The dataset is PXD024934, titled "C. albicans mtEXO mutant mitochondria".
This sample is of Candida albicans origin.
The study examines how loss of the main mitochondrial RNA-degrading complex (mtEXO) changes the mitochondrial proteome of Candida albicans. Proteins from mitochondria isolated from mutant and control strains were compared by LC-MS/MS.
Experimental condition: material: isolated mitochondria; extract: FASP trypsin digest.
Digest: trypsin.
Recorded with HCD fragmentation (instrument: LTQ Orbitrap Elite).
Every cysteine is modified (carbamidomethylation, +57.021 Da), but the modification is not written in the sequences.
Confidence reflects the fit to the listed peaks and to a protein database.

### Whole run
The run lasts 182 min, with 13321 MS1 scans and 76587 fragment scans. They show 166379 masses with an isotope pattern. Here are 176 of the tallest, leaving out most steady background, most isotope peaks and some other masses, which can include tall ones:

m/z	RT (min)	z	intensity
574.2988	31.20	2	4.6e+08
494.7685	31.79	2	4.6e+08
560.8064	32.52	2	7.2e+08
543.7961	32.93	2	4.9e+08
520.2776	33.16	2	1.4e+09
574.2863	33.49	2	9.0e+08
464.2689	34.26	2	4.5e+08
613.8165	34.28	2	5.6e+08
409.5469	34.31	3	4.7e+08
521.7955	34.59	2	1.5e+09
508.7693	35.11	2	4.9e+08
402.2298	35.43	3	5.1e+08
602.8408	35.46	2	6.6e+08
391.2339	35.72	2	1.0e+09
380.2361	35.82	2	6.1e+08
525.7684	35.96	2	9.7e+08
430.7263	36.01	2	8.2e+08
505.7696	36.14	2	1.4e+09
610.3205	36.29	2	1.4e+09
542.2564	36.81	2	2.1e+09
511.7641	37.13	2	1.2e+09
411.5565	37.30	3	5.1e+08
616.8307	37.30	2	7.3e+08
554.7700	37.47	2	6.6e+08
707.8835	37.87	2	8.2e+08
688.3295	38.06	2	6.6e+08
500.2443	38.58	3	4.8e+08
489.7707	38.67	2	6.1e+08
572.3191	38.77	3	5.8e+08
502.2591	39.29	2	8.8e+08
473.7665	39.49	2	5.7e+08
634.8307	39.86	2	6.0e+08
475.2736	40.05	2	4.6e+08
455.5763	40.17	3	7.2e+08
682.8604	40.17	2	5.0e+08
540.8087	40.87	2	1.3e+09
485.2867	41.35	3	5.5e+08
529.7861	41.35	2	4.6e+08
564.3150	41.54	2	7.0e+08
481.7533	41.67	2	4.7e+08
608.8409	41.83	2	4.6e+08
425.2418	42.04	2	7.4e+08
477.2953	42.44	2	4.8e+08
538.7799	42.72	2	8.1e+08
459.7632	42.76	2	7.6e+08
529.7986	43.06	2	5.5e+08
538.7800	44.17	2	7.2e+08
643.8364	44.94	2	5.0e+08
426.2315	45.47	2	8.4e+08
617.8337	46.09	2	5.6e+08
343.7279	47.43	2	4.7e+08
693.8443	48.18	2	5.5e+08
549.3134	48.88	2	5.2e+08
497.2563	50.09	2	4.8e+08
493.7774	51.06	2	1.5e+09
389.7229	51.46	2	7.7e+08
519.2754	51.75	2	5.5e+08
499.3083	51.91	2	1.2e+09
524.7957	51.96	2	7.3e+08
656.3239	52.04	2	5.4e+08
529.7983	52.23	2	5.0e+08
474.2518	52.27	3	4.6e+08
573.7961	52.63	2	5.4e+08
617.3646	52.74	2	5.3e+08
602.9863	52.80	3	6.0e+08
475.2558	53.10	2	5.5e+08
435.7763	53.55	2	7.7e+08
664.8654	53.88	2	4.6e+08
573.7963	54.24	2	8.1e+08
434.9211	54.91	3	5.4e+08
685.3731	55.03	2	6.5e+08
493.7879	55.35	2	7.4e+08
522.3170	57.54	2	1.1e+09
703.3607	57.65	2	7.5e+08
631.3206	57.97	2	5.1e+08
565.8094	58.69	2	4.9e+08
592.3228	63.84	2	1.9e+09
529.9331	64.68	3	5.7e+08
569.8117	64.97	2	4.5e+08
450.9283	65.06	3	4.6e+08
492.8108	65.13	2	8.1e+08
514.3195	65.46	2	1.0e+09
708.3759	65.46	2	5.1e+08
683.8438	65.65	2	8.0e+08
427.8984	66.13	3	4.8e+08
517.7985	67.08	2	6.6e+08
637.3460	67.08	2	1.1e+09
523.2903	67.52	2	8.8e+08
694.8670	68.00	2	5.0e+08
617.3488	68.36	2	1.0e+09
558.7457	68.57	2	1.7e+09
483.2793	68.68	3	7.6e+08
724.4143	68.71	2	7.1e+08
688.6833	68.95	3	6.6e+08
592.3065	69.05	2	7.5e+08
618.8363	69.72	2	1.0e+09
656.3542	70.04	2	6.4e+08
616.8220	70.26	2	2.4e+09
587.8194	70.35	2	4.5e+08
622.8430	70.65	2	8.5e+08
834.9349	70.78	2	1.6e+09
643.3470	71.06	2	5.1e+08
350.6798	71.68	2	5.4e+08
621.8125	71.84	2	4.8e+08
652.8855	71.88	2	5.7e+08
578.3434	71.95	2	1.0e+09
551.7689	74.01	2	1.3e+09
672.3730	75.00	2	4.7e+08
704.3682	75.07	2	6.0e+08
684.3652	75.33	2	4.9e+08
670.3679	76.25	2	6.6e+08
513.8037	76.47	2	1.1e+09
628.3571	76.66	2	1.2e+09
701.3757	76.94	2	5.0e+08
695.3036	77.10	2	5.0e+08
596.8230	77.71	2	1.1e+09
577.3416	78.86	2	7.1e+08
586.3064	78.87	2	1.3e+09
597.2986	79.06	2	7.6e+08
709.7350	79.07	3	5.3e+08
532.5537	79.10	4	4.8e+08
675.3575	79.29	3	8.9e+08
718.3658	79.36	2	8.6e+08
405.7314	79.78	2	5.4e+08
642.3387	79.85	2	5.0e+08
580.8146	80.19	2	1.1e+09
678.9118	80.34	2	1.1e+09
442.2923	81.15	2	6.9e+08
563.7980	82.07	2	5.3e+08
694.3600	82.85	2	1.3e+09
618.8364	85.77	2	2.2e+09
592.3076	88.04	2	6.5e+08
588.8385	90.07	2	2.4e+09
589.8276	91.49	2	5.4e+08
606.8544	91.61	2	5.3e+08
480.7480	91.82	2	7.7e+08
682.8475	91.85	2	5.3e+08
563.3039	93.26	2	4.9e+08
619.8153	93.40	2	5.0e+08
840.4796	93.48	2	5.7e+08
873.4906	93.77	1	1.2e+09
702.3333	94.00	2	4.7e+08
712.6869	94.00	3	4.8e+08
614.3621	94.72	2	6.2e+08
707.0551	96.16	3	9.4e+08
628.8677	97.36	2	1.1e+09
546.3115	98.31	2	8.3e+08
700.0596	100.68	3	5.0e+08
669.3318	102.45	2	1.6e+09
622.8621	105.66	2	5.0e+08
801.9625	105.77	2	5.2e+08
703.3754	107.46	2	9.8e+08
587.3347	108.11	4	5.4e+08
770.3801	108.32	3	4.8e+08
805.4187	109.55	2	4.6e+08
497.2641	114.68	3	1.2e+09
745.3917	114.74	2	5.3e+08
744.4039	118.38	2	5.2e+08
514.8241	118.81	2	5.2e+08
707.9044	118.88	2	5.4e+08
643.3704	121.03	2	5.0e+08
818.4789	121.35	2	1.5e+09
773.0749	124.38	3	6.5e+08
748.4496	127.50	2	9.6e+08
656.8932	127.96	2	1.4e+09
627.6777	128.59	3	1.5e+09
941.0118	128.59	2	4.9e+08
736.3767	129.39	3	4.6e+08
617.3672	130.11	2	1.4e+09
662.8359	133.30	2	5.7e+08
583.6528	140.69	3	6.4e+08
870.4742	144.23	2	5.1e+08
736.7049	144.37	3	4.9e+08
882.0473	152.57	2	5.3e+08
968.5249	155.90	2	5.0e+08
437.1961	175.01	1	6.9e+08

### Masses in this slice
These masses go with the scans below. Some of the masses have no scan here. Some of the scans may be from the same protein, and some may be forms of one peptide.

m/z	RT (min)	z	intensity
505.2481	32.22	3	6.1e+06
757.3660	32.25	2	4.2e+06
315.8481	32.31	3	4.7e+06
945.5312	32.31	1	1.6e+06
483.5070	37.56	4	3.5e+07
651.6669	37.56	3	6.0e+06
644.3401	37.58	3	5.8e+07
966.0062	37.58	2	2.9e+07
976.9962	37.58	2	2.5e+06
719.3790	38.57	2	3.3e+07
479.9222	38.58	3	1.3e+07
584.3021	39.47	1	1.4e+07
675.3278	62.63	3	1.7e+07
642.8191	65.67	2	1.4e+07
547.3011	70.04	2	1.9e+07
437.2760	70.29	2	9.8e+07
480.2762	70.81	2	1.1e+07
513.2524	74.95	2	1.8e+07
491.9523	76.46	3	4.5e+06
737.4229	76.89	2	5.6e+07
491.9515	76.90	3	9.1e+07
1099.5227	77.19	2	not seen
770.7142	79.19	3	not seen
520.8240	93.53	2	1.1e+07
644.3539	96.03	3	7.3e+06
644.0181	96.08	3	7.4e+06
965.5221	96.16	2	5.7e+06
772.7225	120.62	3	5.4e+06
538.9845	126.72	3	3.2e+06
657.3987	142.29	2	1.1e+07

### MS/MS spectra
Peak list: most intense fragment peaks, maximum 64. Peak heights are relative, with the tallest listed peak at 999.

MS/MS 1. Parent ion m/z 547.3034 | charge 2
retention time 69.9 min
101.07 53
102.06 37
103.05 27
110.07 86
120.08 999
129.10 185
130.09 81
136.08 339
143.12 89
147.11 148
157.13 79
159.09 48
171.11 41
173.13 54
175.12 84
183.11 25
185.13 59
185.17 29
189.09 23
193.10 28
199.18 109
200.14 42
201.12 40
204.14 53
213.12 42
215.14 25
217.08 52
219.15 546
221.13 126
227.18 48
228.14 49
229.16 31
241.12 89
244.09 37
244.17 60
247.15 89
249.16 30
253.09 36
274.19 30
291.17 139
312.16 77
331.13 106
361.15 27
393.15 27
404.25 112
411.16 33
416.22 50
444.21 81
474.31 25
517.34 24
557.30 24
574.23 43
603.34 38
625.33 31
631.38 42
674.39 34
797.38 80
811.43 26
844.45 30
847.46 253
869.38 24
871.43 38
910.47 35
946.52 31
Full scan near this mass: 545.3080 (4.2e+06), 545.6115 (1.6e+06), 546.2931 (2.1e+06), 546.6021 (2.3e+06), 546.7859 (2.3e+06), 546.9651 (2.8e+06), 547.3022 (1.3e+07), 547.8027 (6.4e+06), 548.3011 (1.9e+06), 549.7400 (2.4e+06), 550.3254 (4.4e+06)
First choice: FVSENILSGK, 0.99
Peaks accounted for: 102.06 -> immonium E, 120.08 -> immonium F, 129.10 -> y1-H2O, 130.09 -> y1-NH3, 147.11 -> y1, 173.13 -> internal-LS-CO, 183.11 -> internal-LS-H2O, 189.09 -> internal-SE-CO, 199.18 -> internal-IL-CO, 200.14 -> internal-NI-CO, 201.12 -> internal-LS, 204.14 -> y2, 217.08 -> internal-SE, 219.15 -> a2, 227.18 -> internal-IL, 228.14 -> internal-NI, 244.09 -> internal-EN, 247.15 -> b2, 291.17 -> y3, 331.13 -> internal-SEN, 404.25 -> y4, 444.21 -> internal-SENI, 517.34 -> y5, 631.38 -> y6, 847.46 -> y8, 946.52 -> y9

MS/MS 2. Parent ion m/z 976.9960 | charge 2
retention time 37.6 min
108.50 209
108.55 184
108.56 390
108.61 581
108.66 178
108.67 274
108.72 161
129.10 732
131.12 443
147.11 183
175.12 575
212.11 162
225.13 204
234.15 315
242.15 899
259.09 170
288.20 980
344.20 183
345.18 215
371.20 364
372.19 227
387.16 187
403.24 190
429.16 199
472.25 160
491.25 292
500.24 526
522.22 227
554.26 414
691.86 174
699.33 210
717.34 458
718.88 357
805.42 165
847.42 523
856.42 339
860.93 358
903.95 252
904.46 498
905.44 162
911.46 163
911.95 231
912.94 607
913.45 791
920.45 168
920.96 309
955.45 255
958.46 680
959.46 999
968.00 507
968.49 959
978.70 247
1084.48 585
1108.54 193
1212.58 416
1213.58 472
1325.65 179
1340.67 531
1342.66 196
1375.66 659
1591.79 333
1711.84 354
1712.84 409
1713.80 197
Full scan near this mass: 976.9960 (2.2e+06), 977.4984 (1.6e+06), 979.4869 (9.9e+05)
First choice: IQEEIKKEELAEEQSK and a sodium ion in place of a proton (+21.982 Da), position not fixed by the fragments, 0.90
Peaks accounted for: 129.10 -> y1-H2O, 147.11 -> y1, 225.13 -> b2-NH3, 234.15 -> y2, 242.15 -> b2, 344.20 -> y3-H2O, 345.18 -> y3-NH3, 371.20 -> b3, 387.16 -> internal-QEE, 491.25 -> y4, 500.24 -> b4, 718.88 -> y12-NH3(2+), 847.42 -> y14-H2O(2+), 856.42 -> y14(2+), 903.95 -> b15(2+), 904.46 -> b15(2+)+i, 911.46 -> y15-H2O(2+), 911.95 -> y15-NH3(2+), 920.45 -> y15(2+), 920.96 -> y15(2+)+i, 955.45 -> y8, 968.00 -> p-H2O(2+), 968.49 -> p-NH3(2+), 1084.48 -> y9, 1212.58 -> y10, 1213.58 -> y10+i, 1340.67 -> y11, 1591.79 -> b13, 1711.84 -> y14, 1712.84 -> y14+i

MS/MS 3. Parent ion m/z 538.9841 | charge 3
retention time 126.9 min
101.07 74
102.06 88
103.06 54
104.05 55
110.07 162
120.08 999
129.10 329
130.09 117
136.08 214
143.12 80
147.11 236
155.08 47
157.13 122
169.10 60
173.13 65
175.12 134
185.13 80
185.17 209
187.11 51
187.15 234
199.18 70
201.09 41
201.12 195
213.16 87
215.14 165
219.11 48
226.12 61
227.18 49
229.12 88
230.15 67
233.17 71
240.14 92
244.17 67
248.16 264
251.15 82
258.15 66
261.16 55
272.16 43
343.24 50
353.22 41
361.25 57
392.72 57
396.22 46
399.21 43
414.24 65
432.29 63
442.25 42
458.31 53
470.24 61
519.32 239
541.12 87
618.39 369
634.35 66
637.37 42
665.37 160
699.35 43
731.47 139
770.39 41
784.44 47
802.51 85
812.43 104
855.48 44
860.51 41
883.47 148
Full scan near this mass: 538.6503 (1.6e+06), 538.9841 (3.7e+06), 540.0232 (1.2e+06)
First choice: GDKLPPGFAIVSALTK with an M+1 precursor, 0.99
Peaks accounted for: 120.08 -> immonium F, 129.10 -> y1-H2O, 130.09 -> y1-NH3, 147.11 -> y1, 155.08 -> internal-PG, 157.13 -> internal-AI-CO, 169.10 -> internal-VS-H2O, 185.13 -> internal-AI, 185.17 -> internal-IV-CO, 187.11 -> internal-VS, 187.15 -> internal-LT-CO, 213.16 -> internal-IV, 215.14 -> internal-LT, 219.11 -> internal-FA, 230.15 -> y2-H2O, 240.14 -> internal-VSA-H2O, 248.16 -> y2, 258.15 -> internal-VSA, 272.16 -> internal-SAL, 343.24 -> y3-H2O, 361.25 -> y3, 396.22 -> b4-H2O, 399.21 -> internal-PPGF, 414.24 -> b4, 432.29 -> y4, 470.24 -> internal-PPGFA, 519.32 -> y5, 618.39 -> y6, 637.37 -> a7, 665.37 -> b7, 731.47 -> y7, 784.44 -> a8, 802.51 -> y8, 812.43 -> b8, 855.48 -> a9, 883.47 -> b9

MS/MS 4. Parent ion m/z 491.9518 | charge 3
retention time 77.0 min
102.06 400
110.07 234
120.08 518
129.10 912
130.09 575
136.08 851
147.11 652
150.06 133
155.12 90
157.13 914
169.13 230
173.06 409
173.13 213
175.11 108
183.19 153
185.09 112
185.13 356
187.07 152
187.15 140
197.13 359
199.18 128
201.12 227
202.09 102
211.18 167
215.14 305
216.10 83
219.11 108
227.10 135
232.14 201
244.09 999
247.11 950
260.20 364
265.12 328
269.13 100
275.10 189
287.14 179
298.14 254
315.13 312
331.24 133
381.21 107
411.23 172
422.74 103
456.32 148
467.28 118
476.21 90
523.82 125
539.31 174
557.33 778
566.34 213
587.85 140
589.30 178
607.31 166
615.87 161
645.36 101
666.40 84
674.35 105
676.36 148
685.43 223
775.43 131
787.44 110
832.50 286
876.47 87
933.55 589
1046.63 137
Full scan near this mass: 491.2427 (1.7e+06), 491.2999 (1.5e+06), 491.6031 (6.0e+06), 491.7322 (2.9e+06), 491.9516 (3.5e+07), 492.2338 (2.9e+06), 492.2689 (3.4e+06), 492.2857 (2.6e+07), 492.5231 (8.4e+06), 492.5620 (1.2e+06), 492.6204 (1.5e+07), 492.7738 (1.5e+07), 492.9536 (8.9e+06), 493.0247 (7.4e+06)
First choice: LADGAITFKPEALK, 0.99
Peaks accounted for: 102.06 -> immonium E, 120.08 -> immonium F, 129.10 -> y1-H2O, 130.09 -> y1-NH3, 147.11 -> y1, 157.13 -> a2, 185.13 -> b2, 244.09 -> internal-ADG, 260.20 -> y2, 298.14 -> internal-PEA, 315.13 -> internal-ADGA, 331.24 -> y3, 411.23 -> internal-PEAL, 467.28 -> y8(2+), 523.82 -> y9(2+), 557.33 -> y5, 587.85 -> y11(2+), 645.36 -> y12(2+), 685.43 -> y6, 832.50 -> y7, 933.55 -> y8, 1046.63 -> y9

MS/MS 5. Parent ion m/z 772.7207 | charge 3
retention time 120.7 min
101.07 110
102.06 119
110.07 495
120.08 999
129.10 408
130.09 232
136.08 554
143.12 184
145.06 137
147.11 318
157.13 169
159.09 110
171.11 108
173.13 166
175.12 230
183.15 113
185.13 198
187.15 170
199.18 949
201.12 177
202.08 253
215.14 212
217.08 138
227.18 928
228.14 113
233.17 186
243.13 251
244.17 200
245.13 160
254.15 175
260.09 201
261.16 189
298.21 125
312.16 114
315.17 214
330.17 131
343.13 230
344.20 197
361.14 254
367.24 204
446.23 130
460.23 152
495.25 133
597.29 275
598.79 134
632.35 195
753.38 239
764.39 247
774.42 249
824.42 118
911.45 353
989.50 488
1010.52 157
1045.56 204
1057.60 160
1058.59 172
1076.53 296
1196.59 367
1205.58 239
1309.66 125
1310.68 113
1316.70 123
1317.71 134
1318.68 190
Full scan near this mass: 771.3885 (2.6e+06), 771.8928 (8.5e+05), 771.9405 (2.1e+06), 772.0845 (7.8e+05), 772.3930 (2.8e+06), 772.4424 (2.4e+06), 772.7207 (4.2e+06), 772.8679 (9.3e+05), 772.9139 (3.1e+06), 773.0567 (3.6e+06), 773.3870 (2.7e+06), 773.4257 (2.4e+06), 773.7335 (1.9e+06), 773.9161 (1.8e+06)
First choice: SGDTISNLFAIGEVSAGVHGNNR with an M+1 precursor, 0.95
Peaks accounted for: 102.06 -> immonium E, 110.07 -> immonium H, 120.08 -> immonium F, 145.06 -> b2, 175.12 -> y1, 228.14 -> internal-AGV, 260.09 -> b3, 312.16 -> internal-DTI-H2O, 315.17 -> internal-ISN, 330.17 -> internal-DTI, 343.13 -> b4-H2O, 361.14 -> b4, 460.23 -> y4, 597.29 -> y5, 598.79 -> y12(2+), 753.38 -> y7, 764.39 -> y15(2+), 824.42 -> y8, 911.45 -> y9, 1010.52 -> y10, 1196.59 -> y12, 1309.66 -> y13

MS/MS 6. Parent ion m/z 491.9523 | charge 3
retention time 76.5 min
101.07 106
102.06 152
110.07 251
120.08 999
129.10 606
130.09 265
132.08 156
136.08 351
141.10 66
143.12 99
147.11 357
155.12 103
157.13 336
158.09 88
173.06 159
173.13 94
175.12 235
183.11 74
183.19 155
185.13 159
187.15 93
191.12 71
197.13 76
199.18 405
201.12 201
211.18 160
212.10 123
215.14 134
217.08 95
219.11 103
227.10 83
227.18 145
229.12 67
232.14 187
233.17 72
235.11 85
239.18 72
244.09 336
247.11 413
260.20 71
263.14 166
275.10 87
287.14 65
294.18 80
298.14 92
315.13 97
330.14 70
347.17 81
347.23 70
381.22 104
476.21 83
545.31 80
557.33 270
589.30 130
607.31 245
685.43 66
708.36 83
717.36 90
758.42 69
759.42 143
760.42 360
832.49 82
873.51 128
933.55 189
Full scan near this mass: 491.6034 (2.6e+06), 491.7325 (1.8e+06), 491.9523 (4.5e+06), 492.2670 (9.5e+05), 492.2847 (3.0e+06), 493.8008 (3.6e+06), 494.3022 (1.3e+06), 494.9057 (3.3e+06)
Same precursor as scan 4. The peaks in common include scan 4's b2, y1, y2, y5, y6, y7 and y8.
First choice: LADGAITFKPEALK, 0.99
Peaks accounted for: 102.06 -> immonium E, 120.08 -> immonium F, 129.10 -> y1-H2O, 130.09 -> y1-NH3, 147.11 -> y1, 157.13 -> a2, 185.13 -> b2, 244.09 -> internal-ADG, 260.20 -> y2, 298.14 -> internal-PEA, 315.13 -> internal-ADGA, 557.33 -> y5, 685.43 -> y6, 832.49 -> y7, 933.55 -> y8

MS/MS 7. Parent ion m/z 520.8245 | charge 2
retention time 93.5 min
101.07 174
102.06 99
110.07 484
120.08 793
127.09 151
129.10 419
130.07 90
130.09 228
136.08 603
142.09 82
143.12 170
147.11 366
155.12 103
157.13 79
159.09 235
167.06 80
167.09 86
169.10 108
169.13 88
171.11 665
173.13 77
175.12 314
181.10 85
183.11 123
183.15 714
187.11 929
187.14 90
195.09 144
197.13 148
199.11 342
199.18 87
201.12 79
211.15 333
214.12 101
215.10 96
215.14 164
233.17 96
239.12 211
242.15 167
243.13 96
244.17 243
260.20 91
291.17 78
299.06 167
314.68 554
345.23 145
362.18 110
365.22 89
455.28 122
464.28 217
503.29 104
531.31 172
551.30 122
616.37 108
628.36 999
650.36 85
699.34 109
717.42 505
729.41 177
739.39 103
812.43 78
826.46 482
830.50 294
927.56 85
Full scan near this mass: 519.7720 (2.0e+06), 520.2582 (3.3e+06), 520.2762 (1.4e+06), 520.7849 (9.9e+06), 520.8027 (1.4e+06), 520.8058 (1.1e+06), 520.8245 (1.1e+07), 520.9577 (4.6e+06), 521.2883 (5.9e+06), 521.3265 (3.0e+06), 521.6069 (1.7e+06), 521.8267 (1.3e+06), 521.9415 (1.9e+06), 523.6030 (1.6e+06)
First choice: LPLTLDQLK, 0.99
Peaks accounted for: 101.07 -> immonium Q, 129.10 -> y1-H2O, 130.09 -> y1-NH3, 147.11 -> y1, 183.15 -> a2, 211.15 -> b2, 260.20 -> y2, 455.28 -> y8-H2O(2+), 464.28 -> y8(2+), 503.29 -> y4, 616.37 -> y5, 717.42 -> y6, 830.50 -> y7, 927.56 -> y8

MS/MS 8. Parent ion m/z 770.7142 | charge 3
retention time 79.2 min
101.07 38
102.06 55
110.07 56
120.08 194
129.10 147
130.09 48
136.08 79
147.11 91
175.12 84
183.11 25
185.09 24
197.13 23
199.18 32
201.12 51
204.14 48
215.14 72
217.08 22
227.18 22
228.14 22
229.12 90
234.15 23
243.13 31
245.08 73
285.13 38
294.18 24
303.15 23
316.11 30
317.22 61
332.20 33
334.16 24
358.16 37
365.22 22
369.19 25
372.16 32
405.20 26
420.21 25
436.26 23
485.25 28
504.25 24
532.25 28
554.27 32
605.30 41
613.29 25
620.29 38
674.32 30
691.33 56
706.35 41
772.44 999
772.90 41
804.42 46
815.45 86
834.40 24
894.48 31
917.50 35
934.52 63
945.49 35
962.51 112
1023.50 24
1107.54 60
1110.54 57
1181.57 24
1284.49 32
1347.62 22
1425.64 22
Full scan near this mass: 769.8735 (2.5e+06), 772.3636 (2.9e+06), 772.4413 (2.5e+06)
First choice: YRPDLLGFPSSNGAQTTGDGQK with an M+1 precursor, 0.90
Peaks accounted for: 101.07 -> immonium Q, 120.08 -> immonium F, 129.10 -> y1-H2O, 130.09 -> y1-NH3, 136.08 -> immonium Y, 147.11 -> y1, 303.15 -> y6(2+), 332.20 -> y3, 369.19 -> internal-RPD, 504.25 -> y5, 532.25 -> b4, 605.30 -> y6, 674.32 -> y14(2+), 706.35 -> y7, 815.45 -> b7, 834.40 -> y8, 934.52 -> a8, 945.49 -> b8-NH3, 962.51 -> b8, 1347.62 -> y14

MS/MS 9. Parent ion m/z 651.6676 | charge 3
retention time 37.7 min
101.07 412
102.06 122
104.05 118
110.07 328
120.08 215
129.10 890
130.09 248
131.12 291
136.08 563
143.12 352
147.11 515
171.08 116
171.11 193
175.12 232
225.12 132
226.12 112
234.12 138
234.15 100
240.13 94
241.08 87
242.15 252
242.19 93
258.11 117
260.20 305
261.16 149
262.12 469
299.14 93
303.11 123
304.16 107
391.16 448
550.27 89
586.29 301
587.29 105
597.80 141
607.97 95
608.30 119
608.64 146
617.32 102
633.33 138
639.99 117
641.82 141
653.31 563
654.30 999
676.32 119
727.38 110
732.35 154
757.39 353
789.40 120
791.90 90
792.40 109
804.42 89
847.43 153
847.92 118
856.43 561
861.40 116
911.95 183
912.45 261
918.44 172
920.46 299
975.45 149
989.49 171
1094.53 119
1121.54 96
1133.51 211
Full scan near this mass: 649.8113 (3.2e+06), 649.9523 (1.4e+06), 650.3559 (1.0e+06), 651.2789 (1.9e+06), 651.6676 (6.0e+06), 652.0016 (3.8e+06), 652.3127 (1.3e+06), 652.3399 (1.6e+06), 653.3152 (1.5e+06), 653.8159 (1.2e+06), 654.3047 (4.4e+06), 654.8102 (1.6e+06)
First choice: IQEEIKKEELAEEQSK + a sodium ion in place of a proton (+21.982 Da) (site open), 0.40 / other, 0.60
Peaks accounted for: 101.07 -> immonium Q, 102.06 -> immonium E, 129.10 -> y1-H2O, 130.09 -> y1-NH3, 147.11 -> y1, 225.12 -> b2-NH3, 234.15 -> y2, 242.15 -> b2, 727.38 -> y12(2+), 791.90 -> y13(2+), 792.40 -> y13(2+)+i, 804.42 -> y7, 847.43 -> y14-H2O(2+), 847.92 -> y14-NH3(2+), 856.43 -> y14(2+), 911.95 -> y15-NH3(2+), 912.45 -> y15-NH3(2+)+i, 920.46 -> y15(2+)

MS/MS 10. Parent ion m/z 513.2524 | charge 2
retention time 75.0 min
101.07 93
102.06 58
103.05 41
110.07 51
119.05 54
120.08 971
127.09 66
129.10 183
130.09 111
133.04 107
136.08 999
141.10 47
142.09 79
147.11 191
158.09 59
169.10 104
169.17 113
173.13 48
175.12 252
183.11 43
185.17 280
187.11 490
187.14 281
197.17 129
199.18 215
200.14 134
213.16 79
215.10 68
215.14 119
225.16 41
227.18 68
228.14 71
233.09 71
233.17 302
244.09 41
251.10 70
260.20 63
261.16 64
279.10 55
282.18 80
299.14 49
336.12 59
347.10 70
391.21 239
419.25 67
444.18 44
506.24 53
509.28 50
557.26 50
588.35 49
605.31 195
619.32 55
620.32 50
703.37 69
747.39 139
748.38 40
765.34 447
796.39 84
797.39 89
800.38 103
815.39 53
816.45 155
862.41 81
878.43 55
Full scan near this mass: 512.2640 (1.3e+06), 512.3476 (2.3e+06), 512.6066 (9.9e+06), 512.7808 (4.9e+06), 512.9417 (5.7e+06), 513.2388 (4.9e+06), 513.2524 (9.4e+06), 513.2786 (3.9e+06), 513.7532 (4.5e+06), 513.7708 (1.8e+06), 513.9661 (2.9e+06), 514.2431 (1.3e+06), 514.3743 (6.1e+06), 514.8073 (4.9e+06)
First choice: FLCGELMR, 0.99
Peaks accounted for: 102.06 -> immonium E, 120.08 -> immonium F, 133.04 -> immonium C(cam), 158.09 -> y1-NH3, 175.12 -> y1, 233.17 -> a2, 261.16 -> b2, 347.10 -> internal-CGE, 419.25 -> y3, 605.31 -> y5, 765.34 -> y6, 878.43 -> y7

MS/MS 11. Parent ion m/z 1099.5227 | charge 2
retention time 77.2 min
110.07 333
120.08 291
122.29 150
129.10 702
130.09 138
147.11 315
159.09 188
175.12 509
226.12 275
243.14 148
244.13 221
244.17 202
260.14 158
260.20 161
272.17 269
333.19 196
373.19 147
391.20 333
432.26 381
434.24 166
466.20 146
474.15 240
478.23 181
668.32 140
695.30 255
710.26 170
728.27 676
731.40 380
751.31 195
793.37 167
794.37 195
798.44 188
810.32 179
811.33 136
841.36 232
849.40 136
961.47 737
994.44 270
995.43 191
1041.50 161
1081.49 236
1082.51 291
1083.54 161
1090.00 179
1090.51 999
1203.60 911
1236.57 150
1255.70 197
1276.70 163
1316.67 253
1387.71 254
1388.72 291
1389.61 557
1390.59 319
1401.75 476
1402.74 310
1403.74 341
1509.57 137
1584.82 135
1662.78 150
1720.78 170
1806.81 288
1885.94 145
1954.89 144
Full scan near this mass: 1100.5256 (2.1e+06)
First choice: DKFSGCDAIIEGTQQDSLGR with an M+1 precursor, 0.99
Peaks accounted for: 120.08 -> immonium F, 175.12 -> y1, 226.12 -> b2-H2O, 243.14 -> internal-IE, 244.13 -> b2, 373.19 -> b3-H2O, 391.20 -> b3, 432.26 -> y4, 478.23 -> b4, 695.30 -> b6, 810.32 -> b7, 961.47 -> y9, 994.44 -> b9, 1041.50 -> y19(2+), 1090.00 -> p-H2O(2+), 1090.51 -> y10, 1203.60 -> y11, 1236.57 -> b11, 1316.67 -> y12, 1387.71 -> y13, 1388.72 -> y13+i, 1662.78 -> y15, 1806.81 -> y17

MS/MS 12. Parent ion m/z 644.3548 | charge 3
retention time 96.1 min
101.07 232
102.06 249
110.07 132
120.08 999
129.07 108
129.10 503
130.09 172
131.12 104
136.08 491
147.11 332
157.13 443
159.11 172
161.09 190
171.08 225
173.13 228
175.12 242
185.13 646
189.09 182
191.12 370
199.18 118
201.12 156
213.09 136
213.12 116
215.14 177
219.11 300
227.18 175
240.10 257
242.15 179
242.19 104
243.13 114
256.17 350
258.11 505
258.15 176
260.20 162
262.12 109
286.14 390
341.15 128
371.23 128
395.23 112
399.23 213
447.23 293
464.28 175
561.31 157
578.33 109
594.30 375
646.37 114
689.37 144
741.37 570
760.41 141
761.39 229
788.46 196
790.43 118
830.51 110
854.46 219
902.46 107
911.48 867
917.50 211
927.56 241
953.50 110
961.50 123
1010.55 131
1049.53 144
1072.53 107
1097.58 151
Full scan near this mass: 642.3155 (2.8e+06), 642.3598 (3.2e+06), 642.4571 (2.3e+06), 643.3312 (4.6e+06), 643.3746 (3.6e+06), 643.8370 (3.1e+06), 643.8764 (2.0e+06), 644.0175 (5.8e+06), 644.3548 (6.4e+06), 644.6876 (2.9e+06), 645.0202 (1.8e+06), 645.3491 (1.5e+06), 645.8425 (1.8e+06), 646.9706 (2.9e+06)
First choice: KLDGFQAENPDQLTILK with an M+1 precursor, 0.90
Peaks accounted for: 101.07 -> immonium Q, 102.06 -> immonium E, 120.08 -> immonium F, 129.10 -> y1-H2O, 130.09 -> y1-NH3, 147.11 -> y1, 242.19 -> b2, 260.20 -> y2, 464.28 -> y8(2+), 561.31 -> b5, 689.37 -> b6, 760.41 -> b7, 830.51 -> y7, 927.56 -> y8

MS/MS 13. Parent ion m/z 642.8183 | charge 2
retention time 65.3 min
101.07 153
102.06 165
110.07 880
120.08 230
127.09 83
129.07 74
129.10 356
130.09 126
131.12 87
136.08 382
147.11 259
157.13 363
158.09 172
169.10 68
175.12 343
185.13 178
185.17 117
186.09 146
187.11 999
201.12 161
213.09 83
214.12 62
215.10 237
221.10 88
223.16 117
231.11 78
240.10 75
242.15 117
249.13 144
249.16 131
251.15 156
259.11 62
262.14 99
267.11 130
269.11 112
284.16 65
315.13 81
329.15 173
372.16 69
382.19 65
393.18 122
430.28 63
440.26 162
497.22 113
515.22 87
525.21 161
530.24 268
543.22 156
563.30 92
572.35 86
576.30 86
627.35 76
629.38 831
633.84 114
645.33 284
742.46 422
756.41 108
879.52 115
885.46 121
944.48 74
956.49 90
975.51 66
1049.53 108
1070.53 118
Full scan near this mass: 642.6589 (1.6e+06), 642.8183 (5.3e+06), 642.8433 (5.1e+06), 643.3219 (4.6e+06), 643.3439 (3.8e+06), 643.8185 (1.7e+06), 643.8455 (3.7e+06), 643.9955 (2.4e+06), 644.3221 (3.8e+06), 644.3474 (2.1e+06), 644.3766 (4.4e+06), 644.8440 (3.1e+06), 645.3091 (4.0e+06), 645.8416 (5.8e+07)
First choice: DVNAELIHMDK, 0.99
Peaks accounted for: 102.06 -> immonium E, 110.07 -> immonium H, 129.10 -> y1-H2O, 130.09 -> y1-NH3, 147.11 -> y1, 187.11 -> a2, 215.10 -> b2, 262.14 -> y2, 315.13 -> internal-NAE, 329.15 -> b3, 382.19 -> internal-IHM, 393.18 -> y3, 497.22 -> internal-IHMD, 530.24 -> y4, 576.30 -> y10-H2O(2+), 756.41 -> y6, 885.46 -> y7, 956.49 -> y8, 1070.53 -> y9

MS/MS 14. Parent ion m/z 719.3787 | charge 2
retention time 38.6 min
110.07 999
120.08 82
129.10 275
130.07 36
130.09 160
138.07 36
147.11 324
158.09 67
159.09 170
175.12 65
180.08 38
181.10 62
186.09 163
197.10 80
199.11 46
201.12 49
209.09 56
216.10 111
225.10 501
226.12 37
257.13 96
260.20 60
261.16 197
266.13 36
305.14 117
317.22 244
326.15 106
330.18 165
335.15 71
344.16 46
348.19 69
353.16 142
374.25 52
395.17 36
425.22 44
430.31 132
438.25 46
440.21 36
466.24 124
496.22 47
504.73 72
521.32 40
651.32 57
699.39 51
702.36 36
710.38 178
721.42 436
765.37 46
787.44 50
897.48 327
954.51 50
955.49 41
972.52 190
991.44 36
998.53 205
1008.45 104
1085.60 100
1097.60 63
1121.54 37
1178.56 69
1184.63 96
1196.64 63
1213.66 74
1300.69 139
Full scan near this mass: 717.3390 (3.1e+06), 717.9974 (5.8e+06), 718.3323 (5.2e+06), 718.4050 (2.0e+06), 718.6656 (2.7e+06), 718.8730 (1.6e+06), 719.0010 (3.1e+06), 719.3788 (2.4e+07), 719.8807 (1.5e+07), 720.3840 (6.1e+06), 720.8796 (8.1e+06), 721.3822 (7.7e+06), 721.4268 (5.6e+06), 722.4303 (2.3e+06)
First choice: HSQIGQNNEIGLK, 0.99
Peaks accounted for: 110.07 -> immonium H, 129.10 -> y1-H2O, 130.09 -> y1-NH3, 147.11 -> y1, 158.09 -> internal-GQ-CO, 186.09 -> internal-GQ, 197.10 -> a2, 216.10 -> internal-SQ, 225.10 -> b2, 260.20 -> y2, 317.22 -> y3, 335.15 -> b3-H2O, 353.16 -> b3, 430.31 -> y4, 438.25 -> a4, 440.21 -> b8(2+), 466.24 -> b4, 496.22 -> b9-NH3(2+), 504.73 -> b9(2+), 651.32 -> b6, 710.38 -> p-H2O(2+), 765.37 -> b7, 787.44 -> y7, 897.48 -> y8-H2O, 954.51 -> y9-H2O, 955.49 -> y9-NH3, 972.52 -> y9, 1008.45 -> b9, 1085.60 -> y10, 1121.54 -> b10, 1178.56 -> b11, 1196.64 -> y11-NH3, 1213.66 -> y11, 1300.69 -> y12

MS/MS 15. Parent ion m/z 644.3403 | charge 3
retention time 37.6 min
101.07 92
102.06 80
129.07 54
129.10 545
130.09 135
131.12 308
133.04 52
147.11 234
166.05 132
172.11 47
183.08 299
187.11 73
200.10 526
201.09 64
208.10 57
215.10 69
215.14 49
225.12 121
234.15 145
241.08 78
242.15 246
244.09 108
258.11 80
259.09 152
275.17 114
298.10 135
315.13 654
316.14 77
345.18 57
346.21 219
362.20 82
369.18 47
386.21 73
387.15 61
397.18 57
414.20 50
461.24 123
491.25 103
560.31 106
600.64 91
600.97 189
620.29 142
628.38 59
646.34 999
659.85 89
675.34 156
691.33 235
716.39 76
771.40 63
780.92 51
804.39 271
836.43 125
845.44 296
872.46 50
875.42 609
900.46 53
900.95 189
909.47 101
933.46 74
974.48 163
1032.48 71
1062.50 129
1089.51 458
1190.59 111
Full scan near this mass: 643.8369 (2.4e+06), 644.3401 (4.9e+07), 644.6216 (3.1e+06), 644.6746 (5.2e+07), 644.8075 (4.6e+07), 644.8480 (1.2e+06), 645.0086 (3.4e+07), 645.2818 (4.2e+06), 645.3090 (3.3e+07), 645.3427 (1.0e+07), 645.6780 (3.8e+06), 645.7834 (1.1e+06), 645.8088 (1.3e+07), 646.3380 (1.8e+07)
Compared with scan 2, this peptide measures about 21.98 Da lighter. The peaks in common include that scan's b2, y1, y2 and y4. Shifted by that mass, divided by the ion's charge: scan 2's y8 to 933.46, y9 to 1062.50, y10 to 1190.59, y14(2+) to 845.44, y15(2+) to 909.47.
First choice: IQEEIKKEELAEEQSK, 0.99
Peaks accounted for: 101.07 -> immonium Q, 102.06 -> immonium E, 129.10 -> y1-H2O, 130.09 -> y1-NH3, 147.11 -> y1, 225.12 -> b2-NH3, 234.15 -> y2, 242.15 -> b2, 345.18 -> y3-NH3, 362.20 -> y3, 491.25 -> y4, 620.29 -> y5, 659.85 -> y11(2+), 691.33 -> y6, 716.39 -> y12(2+), 780.92 -> y13(2+), 836.43 -> y14-H2O(2+), 845.44 -> y14(2+), 900.46 -> y15-H2O(2+), 900.95 -> y15-NH3(2+), 909.47 -> y15(2+), 933.46 -> y8, 1062.50 -> y9, 1190.59 -> y10

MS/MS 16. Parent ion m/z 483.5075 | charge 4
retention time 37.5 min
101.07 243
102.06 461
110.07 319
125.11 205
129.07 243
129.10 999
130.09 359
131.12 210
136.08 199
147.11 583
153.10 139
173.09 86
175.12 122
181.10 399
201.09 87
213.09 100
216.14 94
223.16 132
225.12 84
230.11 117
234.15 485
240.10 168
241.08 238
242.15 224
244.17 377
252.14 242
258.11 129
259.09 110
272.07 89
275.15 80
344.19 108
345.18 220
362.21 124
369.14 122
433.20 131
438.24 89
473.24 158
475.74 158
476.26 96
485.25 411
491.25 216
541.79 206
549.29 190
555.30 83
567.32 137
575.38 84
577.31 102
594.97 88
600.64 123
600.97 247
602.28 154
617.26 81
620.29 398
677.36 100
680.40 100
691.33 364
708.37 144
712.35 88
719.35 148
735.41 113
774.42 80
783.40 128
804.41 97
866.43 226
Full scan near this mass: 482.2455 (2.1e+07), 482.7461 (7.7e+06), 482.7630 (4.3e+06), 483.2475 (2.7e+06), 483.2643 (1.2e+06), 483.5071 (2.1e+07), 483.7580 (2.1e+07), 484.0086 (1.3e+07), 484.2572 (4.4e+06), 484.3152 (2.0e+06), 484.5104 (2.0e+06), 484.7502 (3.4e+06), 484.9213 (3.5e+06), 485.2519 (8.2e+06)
The same neutral mass as scan 15, at another charge and at about the same time. Recurring here: scan 15's b2, y1, y2, y3, y4, y5 and y6.
First choice: IQEEIKKEELAEEQSK, 0.99
Peaks accounted for: 101.07 -> immonium Q, 102.06 -> immonium E, 129.10 -> y1-H2O, 130.09 -> y1-NH3, 147.11 -> y1, 173.09 -> y3-NH3(2+), 216.14 -> y2-H2O, 225.12 -> b2-NH3, 234.15 -> y2, 242.15 -> b2, 344.19 -> y3-H2O, 345.18 -> y3-NH3, 362.21 -> y3, 473.24 -> y4-H2O, 491.25 -> y4, 555.30 -> b9-H2O(2+), 602.28 -> y5-H2O, 620.29 -> y5, 691.33 -> y6, 804.41 -> y7

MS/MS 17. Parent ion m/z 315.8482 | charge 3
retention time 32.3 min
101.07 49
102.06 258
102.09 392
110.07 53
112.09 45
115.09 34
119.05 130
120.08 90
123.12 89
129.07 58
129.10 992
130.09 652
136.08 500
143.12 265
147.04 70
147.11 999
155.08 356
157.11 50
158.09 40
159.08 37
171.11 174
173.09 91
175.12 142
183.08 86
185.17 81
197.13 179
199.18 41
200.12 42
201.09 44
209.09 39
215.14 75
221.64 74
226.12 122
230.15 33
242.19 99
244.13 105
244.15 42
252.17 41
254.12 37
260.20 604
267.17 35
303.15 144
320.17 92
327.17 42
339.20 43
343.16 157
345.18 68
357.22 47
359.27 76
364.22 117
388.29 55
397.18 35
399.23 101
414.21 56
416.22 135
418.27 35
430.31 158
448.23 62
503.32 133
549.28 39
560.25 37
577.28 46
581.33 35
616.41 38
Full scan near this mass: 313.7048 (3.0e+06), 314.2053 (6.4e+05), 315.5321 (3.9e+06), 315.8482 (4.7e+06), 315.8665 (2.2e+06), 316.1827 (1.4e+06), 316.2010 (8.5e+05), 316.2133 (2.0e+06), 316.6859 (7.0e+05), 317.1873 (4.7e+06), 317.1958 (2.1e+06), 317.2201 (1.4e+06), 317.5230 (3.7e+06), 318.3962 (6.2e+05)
First choice: EAEIDKLK, 0.99
Peaks accounted for: 102.06 -> a1, 129.10 -> y1-H2O, 130.09 -> y1-NH3, 147.11 -> y1, 173.09 -> a2, 183.08 -> b2-H2O, 201.09 -> b2, 242.19 -> y2-H2O, 252.17 -> y4(2+), 260.20 -> y2, 357.22 -> internal-IDK, 364.22 -> y6-H2O(2+), 388.29 -> y3, 503.32 -> y4, 616.41 -> y5
Further peaks fit a co-eluting peptide: TKDAVAVLK/3 at m/z 315.53, with 230.15 -> b2, 345.18 -> b3, 359.27 -> y3, 416.22 -> b4, 430.31 -> y4

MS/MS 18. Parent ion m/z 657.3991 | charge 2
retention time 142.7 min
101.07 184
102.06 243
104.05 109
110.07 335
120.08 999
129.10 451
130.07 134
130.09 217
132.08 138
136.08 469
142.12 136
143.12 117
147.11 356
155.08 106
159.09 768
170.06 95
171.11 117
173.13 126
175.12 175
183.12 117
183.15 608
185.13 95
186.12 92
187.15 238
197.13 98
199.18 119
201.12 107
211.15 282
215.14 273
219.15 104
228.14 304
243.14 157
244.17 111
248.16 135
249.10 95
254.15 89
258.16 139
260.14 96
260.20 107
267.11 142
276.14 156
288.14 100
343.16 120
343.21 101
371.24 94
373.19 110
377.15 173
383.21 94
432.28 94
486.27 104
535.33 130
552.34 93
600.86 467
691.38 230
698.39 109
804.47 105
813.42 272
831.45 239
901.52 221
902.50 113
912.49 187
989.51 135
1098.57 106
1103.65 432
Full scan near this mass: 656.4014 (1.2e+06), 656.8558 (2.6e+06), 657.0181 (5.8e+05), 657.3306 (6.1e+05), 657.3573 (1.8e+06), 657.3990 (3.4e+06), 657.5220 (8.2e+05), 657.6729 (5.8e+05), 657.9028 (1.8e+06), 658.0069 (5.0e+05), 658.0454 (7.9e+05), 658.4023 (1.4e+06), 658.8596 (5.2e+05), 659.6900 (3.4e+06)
First choice: LPPGFAIVSALTK, 0.90
Peaks accounted for: 120.08 -> immonium F, 129.10 -> y1-H2O, 130.09 -> y1-NH3, 147.11 -> y1, 183.15 -> a2, 211.15 -> b2, 248.16 -> y2, 276.14 -> internal-GFA, 373.19 -> internal-PGFA, 432.28 -> y4, 486.27 -> internal-PGFAI, 552.34 -> y11(2+), 600.86 -> y12(2+), 1103.65 -> y11
Further peaks fit a co-eluting peptide: LTWVDYFQLK/2 at m/z 656.85, with 215.14 -> b2, 260.20 -> y2, 535.33 -> y4, 698.39 -> y5, 813.42 -> y6, 912.49 -> y7, 1098.57 -> y8

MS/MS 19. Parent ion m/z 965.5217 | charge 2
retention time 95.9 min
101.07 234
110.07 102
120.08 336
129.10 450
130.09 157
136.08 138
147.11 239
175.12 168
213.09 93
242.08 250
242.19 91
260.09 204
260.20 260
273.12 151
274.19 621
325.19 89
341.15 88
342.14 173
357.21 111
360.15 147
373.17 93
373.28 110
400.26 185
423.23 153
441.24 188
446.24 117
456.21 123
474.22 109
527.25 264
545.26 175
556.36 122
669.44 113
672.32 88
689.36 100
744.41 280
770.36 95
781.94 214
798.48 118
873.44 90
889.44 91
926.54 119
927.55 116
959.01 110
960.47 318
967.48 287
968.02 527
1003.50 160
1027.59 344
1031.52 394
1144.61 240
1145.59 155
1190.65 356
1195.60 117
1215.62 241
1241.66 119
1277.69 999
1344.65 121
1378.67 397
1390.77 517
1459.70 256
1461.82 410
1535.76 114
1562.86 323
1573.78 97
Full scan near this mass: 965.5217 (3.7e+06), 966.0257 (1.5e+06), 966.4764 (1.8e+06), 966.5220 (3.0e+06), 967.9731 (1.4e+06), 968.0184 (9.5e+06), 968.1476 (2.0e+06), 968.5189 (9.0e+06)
First choice: KLDGFQAENPDQLTILK, 0.99
Peaks accounted for: 101.07 -> immonium Q, 120.08 -> immonium F, 129.10 -> y1-H2O, 130.09 -> y1-NH3, 147.11 -> y1, 242.19 -> b2, 260.20 -> y2, 357.21 -> b3, 373.28 -> y3, 672.32 -> b12(2+), 689.36 -> b6, 889.44 -> b8, 927.55 -> y8, 1003.50 -> b9, 1241.66 -> y11
Further peaks fit a co-eluting peptide: SGQSIDEALASEGGAIGDVR/2 at m/z 966.48, with 175.12 -> y1, 273.12 -> b3, 274.19 -> y2, 360.15 -> b4, 446.24 -> y4, 744.41 -> y8, 873.44 -> y9, 960.47 -> y10, 1031.52 -> y11, 1459.70 -> y15

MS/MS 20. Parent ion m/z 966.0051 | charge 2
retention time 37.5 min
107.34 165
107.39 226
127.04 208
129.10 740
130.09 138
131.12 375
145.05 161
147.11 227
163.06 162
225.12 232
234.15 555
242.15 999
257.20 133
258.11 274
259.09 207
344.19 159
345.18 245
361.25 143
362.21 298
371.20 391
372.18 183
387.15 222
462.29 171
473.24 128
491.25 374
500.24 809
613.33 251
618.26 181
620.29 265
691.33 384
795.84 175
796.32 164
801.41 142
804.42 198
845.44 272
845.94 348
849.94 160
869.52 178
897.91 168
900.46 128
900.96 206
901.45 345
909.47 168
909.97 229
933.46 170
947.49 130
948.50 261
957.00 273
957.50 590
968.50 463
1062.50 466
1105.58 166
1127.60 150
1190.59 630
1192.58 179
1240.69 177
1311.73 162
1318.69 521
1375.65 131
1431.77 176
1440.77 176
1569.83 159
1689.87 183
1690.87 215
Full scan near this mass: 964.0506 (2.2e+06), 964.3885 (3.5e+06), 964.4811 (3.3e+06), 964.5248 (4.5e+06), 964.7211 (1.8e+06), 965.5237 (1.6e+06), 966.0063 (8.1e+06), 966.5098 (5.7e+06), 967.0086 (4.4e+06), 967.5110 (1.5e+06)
The same neutral mass as scan 15, in a different charge state and at about the same time. The peaks in common include that scan's y4, y5, y6, y8, y9, y10, y14(2+) and y15(2+).
First choice: IQEEIKKEELAEEQSK, 0.99
Peaks accounted for: 129.10 -> y1-H2O, 130.09 -> y1-NH3, 147.11 -> y1, 225.12 -> b2-NH3, 234.15 -> y2, 242.15 -> b2, 257.20 -> internal-KK, 258.11 -> internal-QE, 259.09 -> internal-EE, 344.19 -> y3-H2O, 345.18 -> y3-NH3, 362.21 -> y3, 371.20 -> b3, 387.15 -> internal-QEE, 473.24 -> y4-H2O, 491.25 -> y4, 500.24 -> b4, 613.33 -> b5, 620.29 -> y5, 691.33 -> y6, 804.42 -> y7, 845.44 -> y14(2+), 845.94 -> y14(2+)+i, 869.52 -> b7, 900.46 -> y15-H2O(2+), 900.96 -> y15-NH3(2+), 909.47 -> y15(2+), 909.97 -> y15(2+)+i, 933.46 -> y8, 957.00 -> p-H2O(2+), 957.50 -> p-NH3(2+), 1062.50 -> y9, 1127.60 -> b9, 1190.59 -> y10, 1240.69 -> b10, 1311.73 -> b11, 1318.69 -> y11, 1431.77 -> y12, 1440.77 -> b12, 1569.83 -> b13, 1689.87 -> y14, 1690.87 -> y14+i

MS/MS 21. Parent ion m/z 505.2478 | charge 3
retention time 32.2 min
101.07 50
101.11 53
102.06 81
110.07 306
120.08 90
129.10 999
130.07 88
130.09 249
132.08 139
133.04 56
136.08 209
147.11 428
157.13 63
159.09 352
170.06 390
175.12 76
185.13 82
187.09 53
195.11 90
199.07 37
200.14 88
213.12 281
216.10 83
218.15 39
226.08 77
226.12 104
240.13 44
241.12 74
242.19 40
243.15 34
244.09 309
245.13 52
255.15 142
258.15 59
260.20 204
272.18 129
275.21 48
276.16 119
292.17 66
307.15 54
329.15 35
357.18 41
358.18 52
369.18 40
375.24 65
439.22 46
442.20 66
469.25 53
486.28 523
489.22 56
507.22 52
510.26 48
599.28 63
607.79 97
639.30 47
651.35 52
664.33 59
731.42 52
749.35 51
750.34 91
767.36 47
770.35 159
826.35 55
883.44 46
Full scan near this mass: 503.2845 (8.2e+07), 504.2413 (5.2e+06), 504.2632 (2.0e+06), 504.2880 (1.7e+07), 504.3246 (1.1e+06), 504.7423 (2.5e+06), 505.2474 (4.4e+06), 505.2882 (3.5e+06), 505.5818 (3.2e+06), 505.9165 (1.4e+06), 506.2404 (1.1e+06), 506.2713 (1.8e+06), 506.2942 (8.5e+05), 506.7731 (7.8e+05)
First choice: WLCDAHNEVNKK, 0.90
Peaks accounted for: 101.11 -> immonium K, 102.06 -> immonium E, 110.07 -> immonium H, 129.10 -> y1-H2O, 130.09 -> y1-NH3, 133.04 -> immonium C(cam), 147.11 -> y1, 159.09 -> immonium W, 272.18 -> a2, 275.21 -> y2, 442.20 -> b3-H2O, 599.28 -> y10-NH3(2+), 607.79 -> y10(2+), 664.33 -> y11(2+)

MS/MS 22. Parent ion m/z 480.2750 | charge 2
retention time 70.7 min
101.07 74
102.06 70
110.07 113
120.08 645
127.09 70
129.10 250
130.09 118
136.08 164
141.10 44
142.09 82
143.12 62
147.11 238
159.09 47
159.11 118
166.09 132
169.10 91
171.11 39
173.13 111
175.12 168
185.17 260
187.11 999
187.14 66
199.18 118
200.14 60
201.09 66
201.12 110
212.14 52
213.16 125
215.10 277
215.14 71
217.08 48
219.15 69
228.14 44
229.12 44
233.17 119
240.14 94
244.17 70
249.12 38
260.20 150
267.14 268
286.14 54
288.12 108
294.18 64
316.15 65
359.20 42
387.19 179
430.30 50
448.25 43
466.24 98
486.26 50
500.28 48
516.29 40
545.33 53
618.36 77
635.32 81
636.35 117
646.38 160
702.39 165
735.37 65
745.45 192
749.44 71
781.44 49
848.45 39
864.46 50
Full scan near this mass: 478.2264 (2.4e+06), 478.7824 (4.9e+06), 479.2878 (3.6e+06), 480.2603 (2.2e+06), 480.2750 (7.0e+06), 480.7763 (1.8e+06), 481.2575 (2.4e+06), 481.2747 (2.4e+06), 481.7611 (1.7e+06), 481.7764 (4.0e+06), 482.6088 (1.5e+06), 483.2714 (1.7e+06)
First choice: DVVTDAVLK, 0.99
Peaks accounted for: 129.10 -> y1-H2O, 130.09 -> y1-NH3, 147.11 -> y1, 187.11 -> a2, 215.10 -> b2, 260.20 -> y2, 286.14 -> internal-DAV, 288.12 -> internal-TDA, 316.15 -> internal-VTD, 387.19 -> internal-VTDA, 430.30 -> y4, 545.33 -> y5, 646.38 -> y6, 745.45 -> y7

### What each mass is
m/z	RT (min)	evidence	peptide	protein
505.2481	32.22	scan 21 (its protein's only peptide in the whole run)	WLCDAHNEVNKK	ERV1 (rests on one peptide)
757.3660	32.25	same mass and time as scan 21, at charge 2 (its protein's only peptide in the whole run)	WLCDAHNEVNKK	ERV1 (rests on one peptide)
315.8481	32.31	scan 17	EAEIDKLK	DUF1682 family protein (A0A1D8PHU4)
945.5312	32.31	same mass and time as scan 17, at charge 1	EAEIDKLK	DUF1682 family protein (A0A1D8PHU4)
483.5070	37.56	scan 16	IQEEIKKEELAEEQSK	DUF1682 family protein (A0A1D8PHU4)
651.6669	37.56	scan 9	IQEEIKKEELAEEQSK, carrying a sodium ion in place of a proton (+21.982 Da) at an undetermined site (only a guess)	DUF1682 family protein (A0A1D8PHU4), if the peptide is right
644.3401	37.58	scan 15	IQEEIKKEELAEEQSK	DUF1682 family protein (A0A1D8PHU4)
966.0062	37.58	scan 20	IQEEIKKEELAEEQSK	DUF1682 family protein (A0A1D8PHU4)
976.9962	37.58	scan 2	IQEEIKKEELAEEQSK, carrying a sodium ion in place of a proton (+21.982 Da) at an undetermined site	DUF1682 family protein (A0A1D8PHU4)
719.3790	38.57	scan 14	HSQIGQNNEIGLK	OSM1
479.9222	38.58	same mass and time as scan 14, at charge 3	HSQIGQNNEIGLK	OSM1
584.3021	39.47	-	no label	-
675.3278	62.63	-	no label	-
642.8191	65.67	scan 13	DVNAELIHMDK	OSM1
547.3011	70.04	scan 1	FVSENILSGK	OSM1
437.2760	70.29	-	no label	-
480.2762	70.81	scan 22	DVVTDAVLK	OSM1
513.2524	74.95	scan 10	FLCGELMR	OSM1
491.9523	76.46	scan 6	LADGAITFKPEALK	DUF1682 family protein (A0A1D8PHU4)
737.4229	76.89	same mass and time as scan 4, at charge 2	LADGAITFKPEALK	DUF1682 family protein (A0A1D8PHU4)
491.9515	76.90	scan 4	LADGAITFKPEALK	DUF1682 family protein (A0A1D8PHU4)
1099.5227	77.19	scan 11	DKFSGCDAIIEGTQQDSLGR with an M+1 precursor	OSM1
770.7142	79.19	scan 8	YRPDLLGFPSSNGAQTTGDGQK with an M+1 precursor	OSM1
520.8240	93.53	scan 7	LPLTLDQLK	OSM1
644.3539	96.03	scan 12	KLDGFQAENPDQLTILK with an M+1 precursor	OSM1
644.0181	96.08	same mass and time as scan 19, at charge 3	KLDGFQAENPDQLTILK	OSM1
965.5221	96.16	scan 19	KLDGFQAENPDQLTILK	OSM1
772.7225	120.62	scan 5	SGDTISNLFAIGEVSAGVHGNNR with an M+1 precursor	OSM1
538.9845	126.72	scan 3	GDKLPPGFAIVSALTK with an M+1 precursor	OSM1
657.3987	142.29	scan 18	LPPGFAIVSALTK	OSM1

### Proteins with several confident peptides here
- Scans 1, 3, 5, 7, 8, 10, 11, 12, 13, 14, 18, 19 and 22: 12 peptides of Fumarate reductase (OSM1, Q59T35). These scans cover residues 139-171, 226-247, 252-262, 282-289, 312-333, 386-414, 456-478 and 493-502 of its 503 residues.
- Scans 2, 4, 6, 15, 16, 17 and 20: 3 peptides of DUF1682 family protein (CAALFM_C207010WA, A0A1D8PHU4). These scans cover residues 283-296, 303-310 and 312-327 of its 367 residues. Scan 9 may belong here too.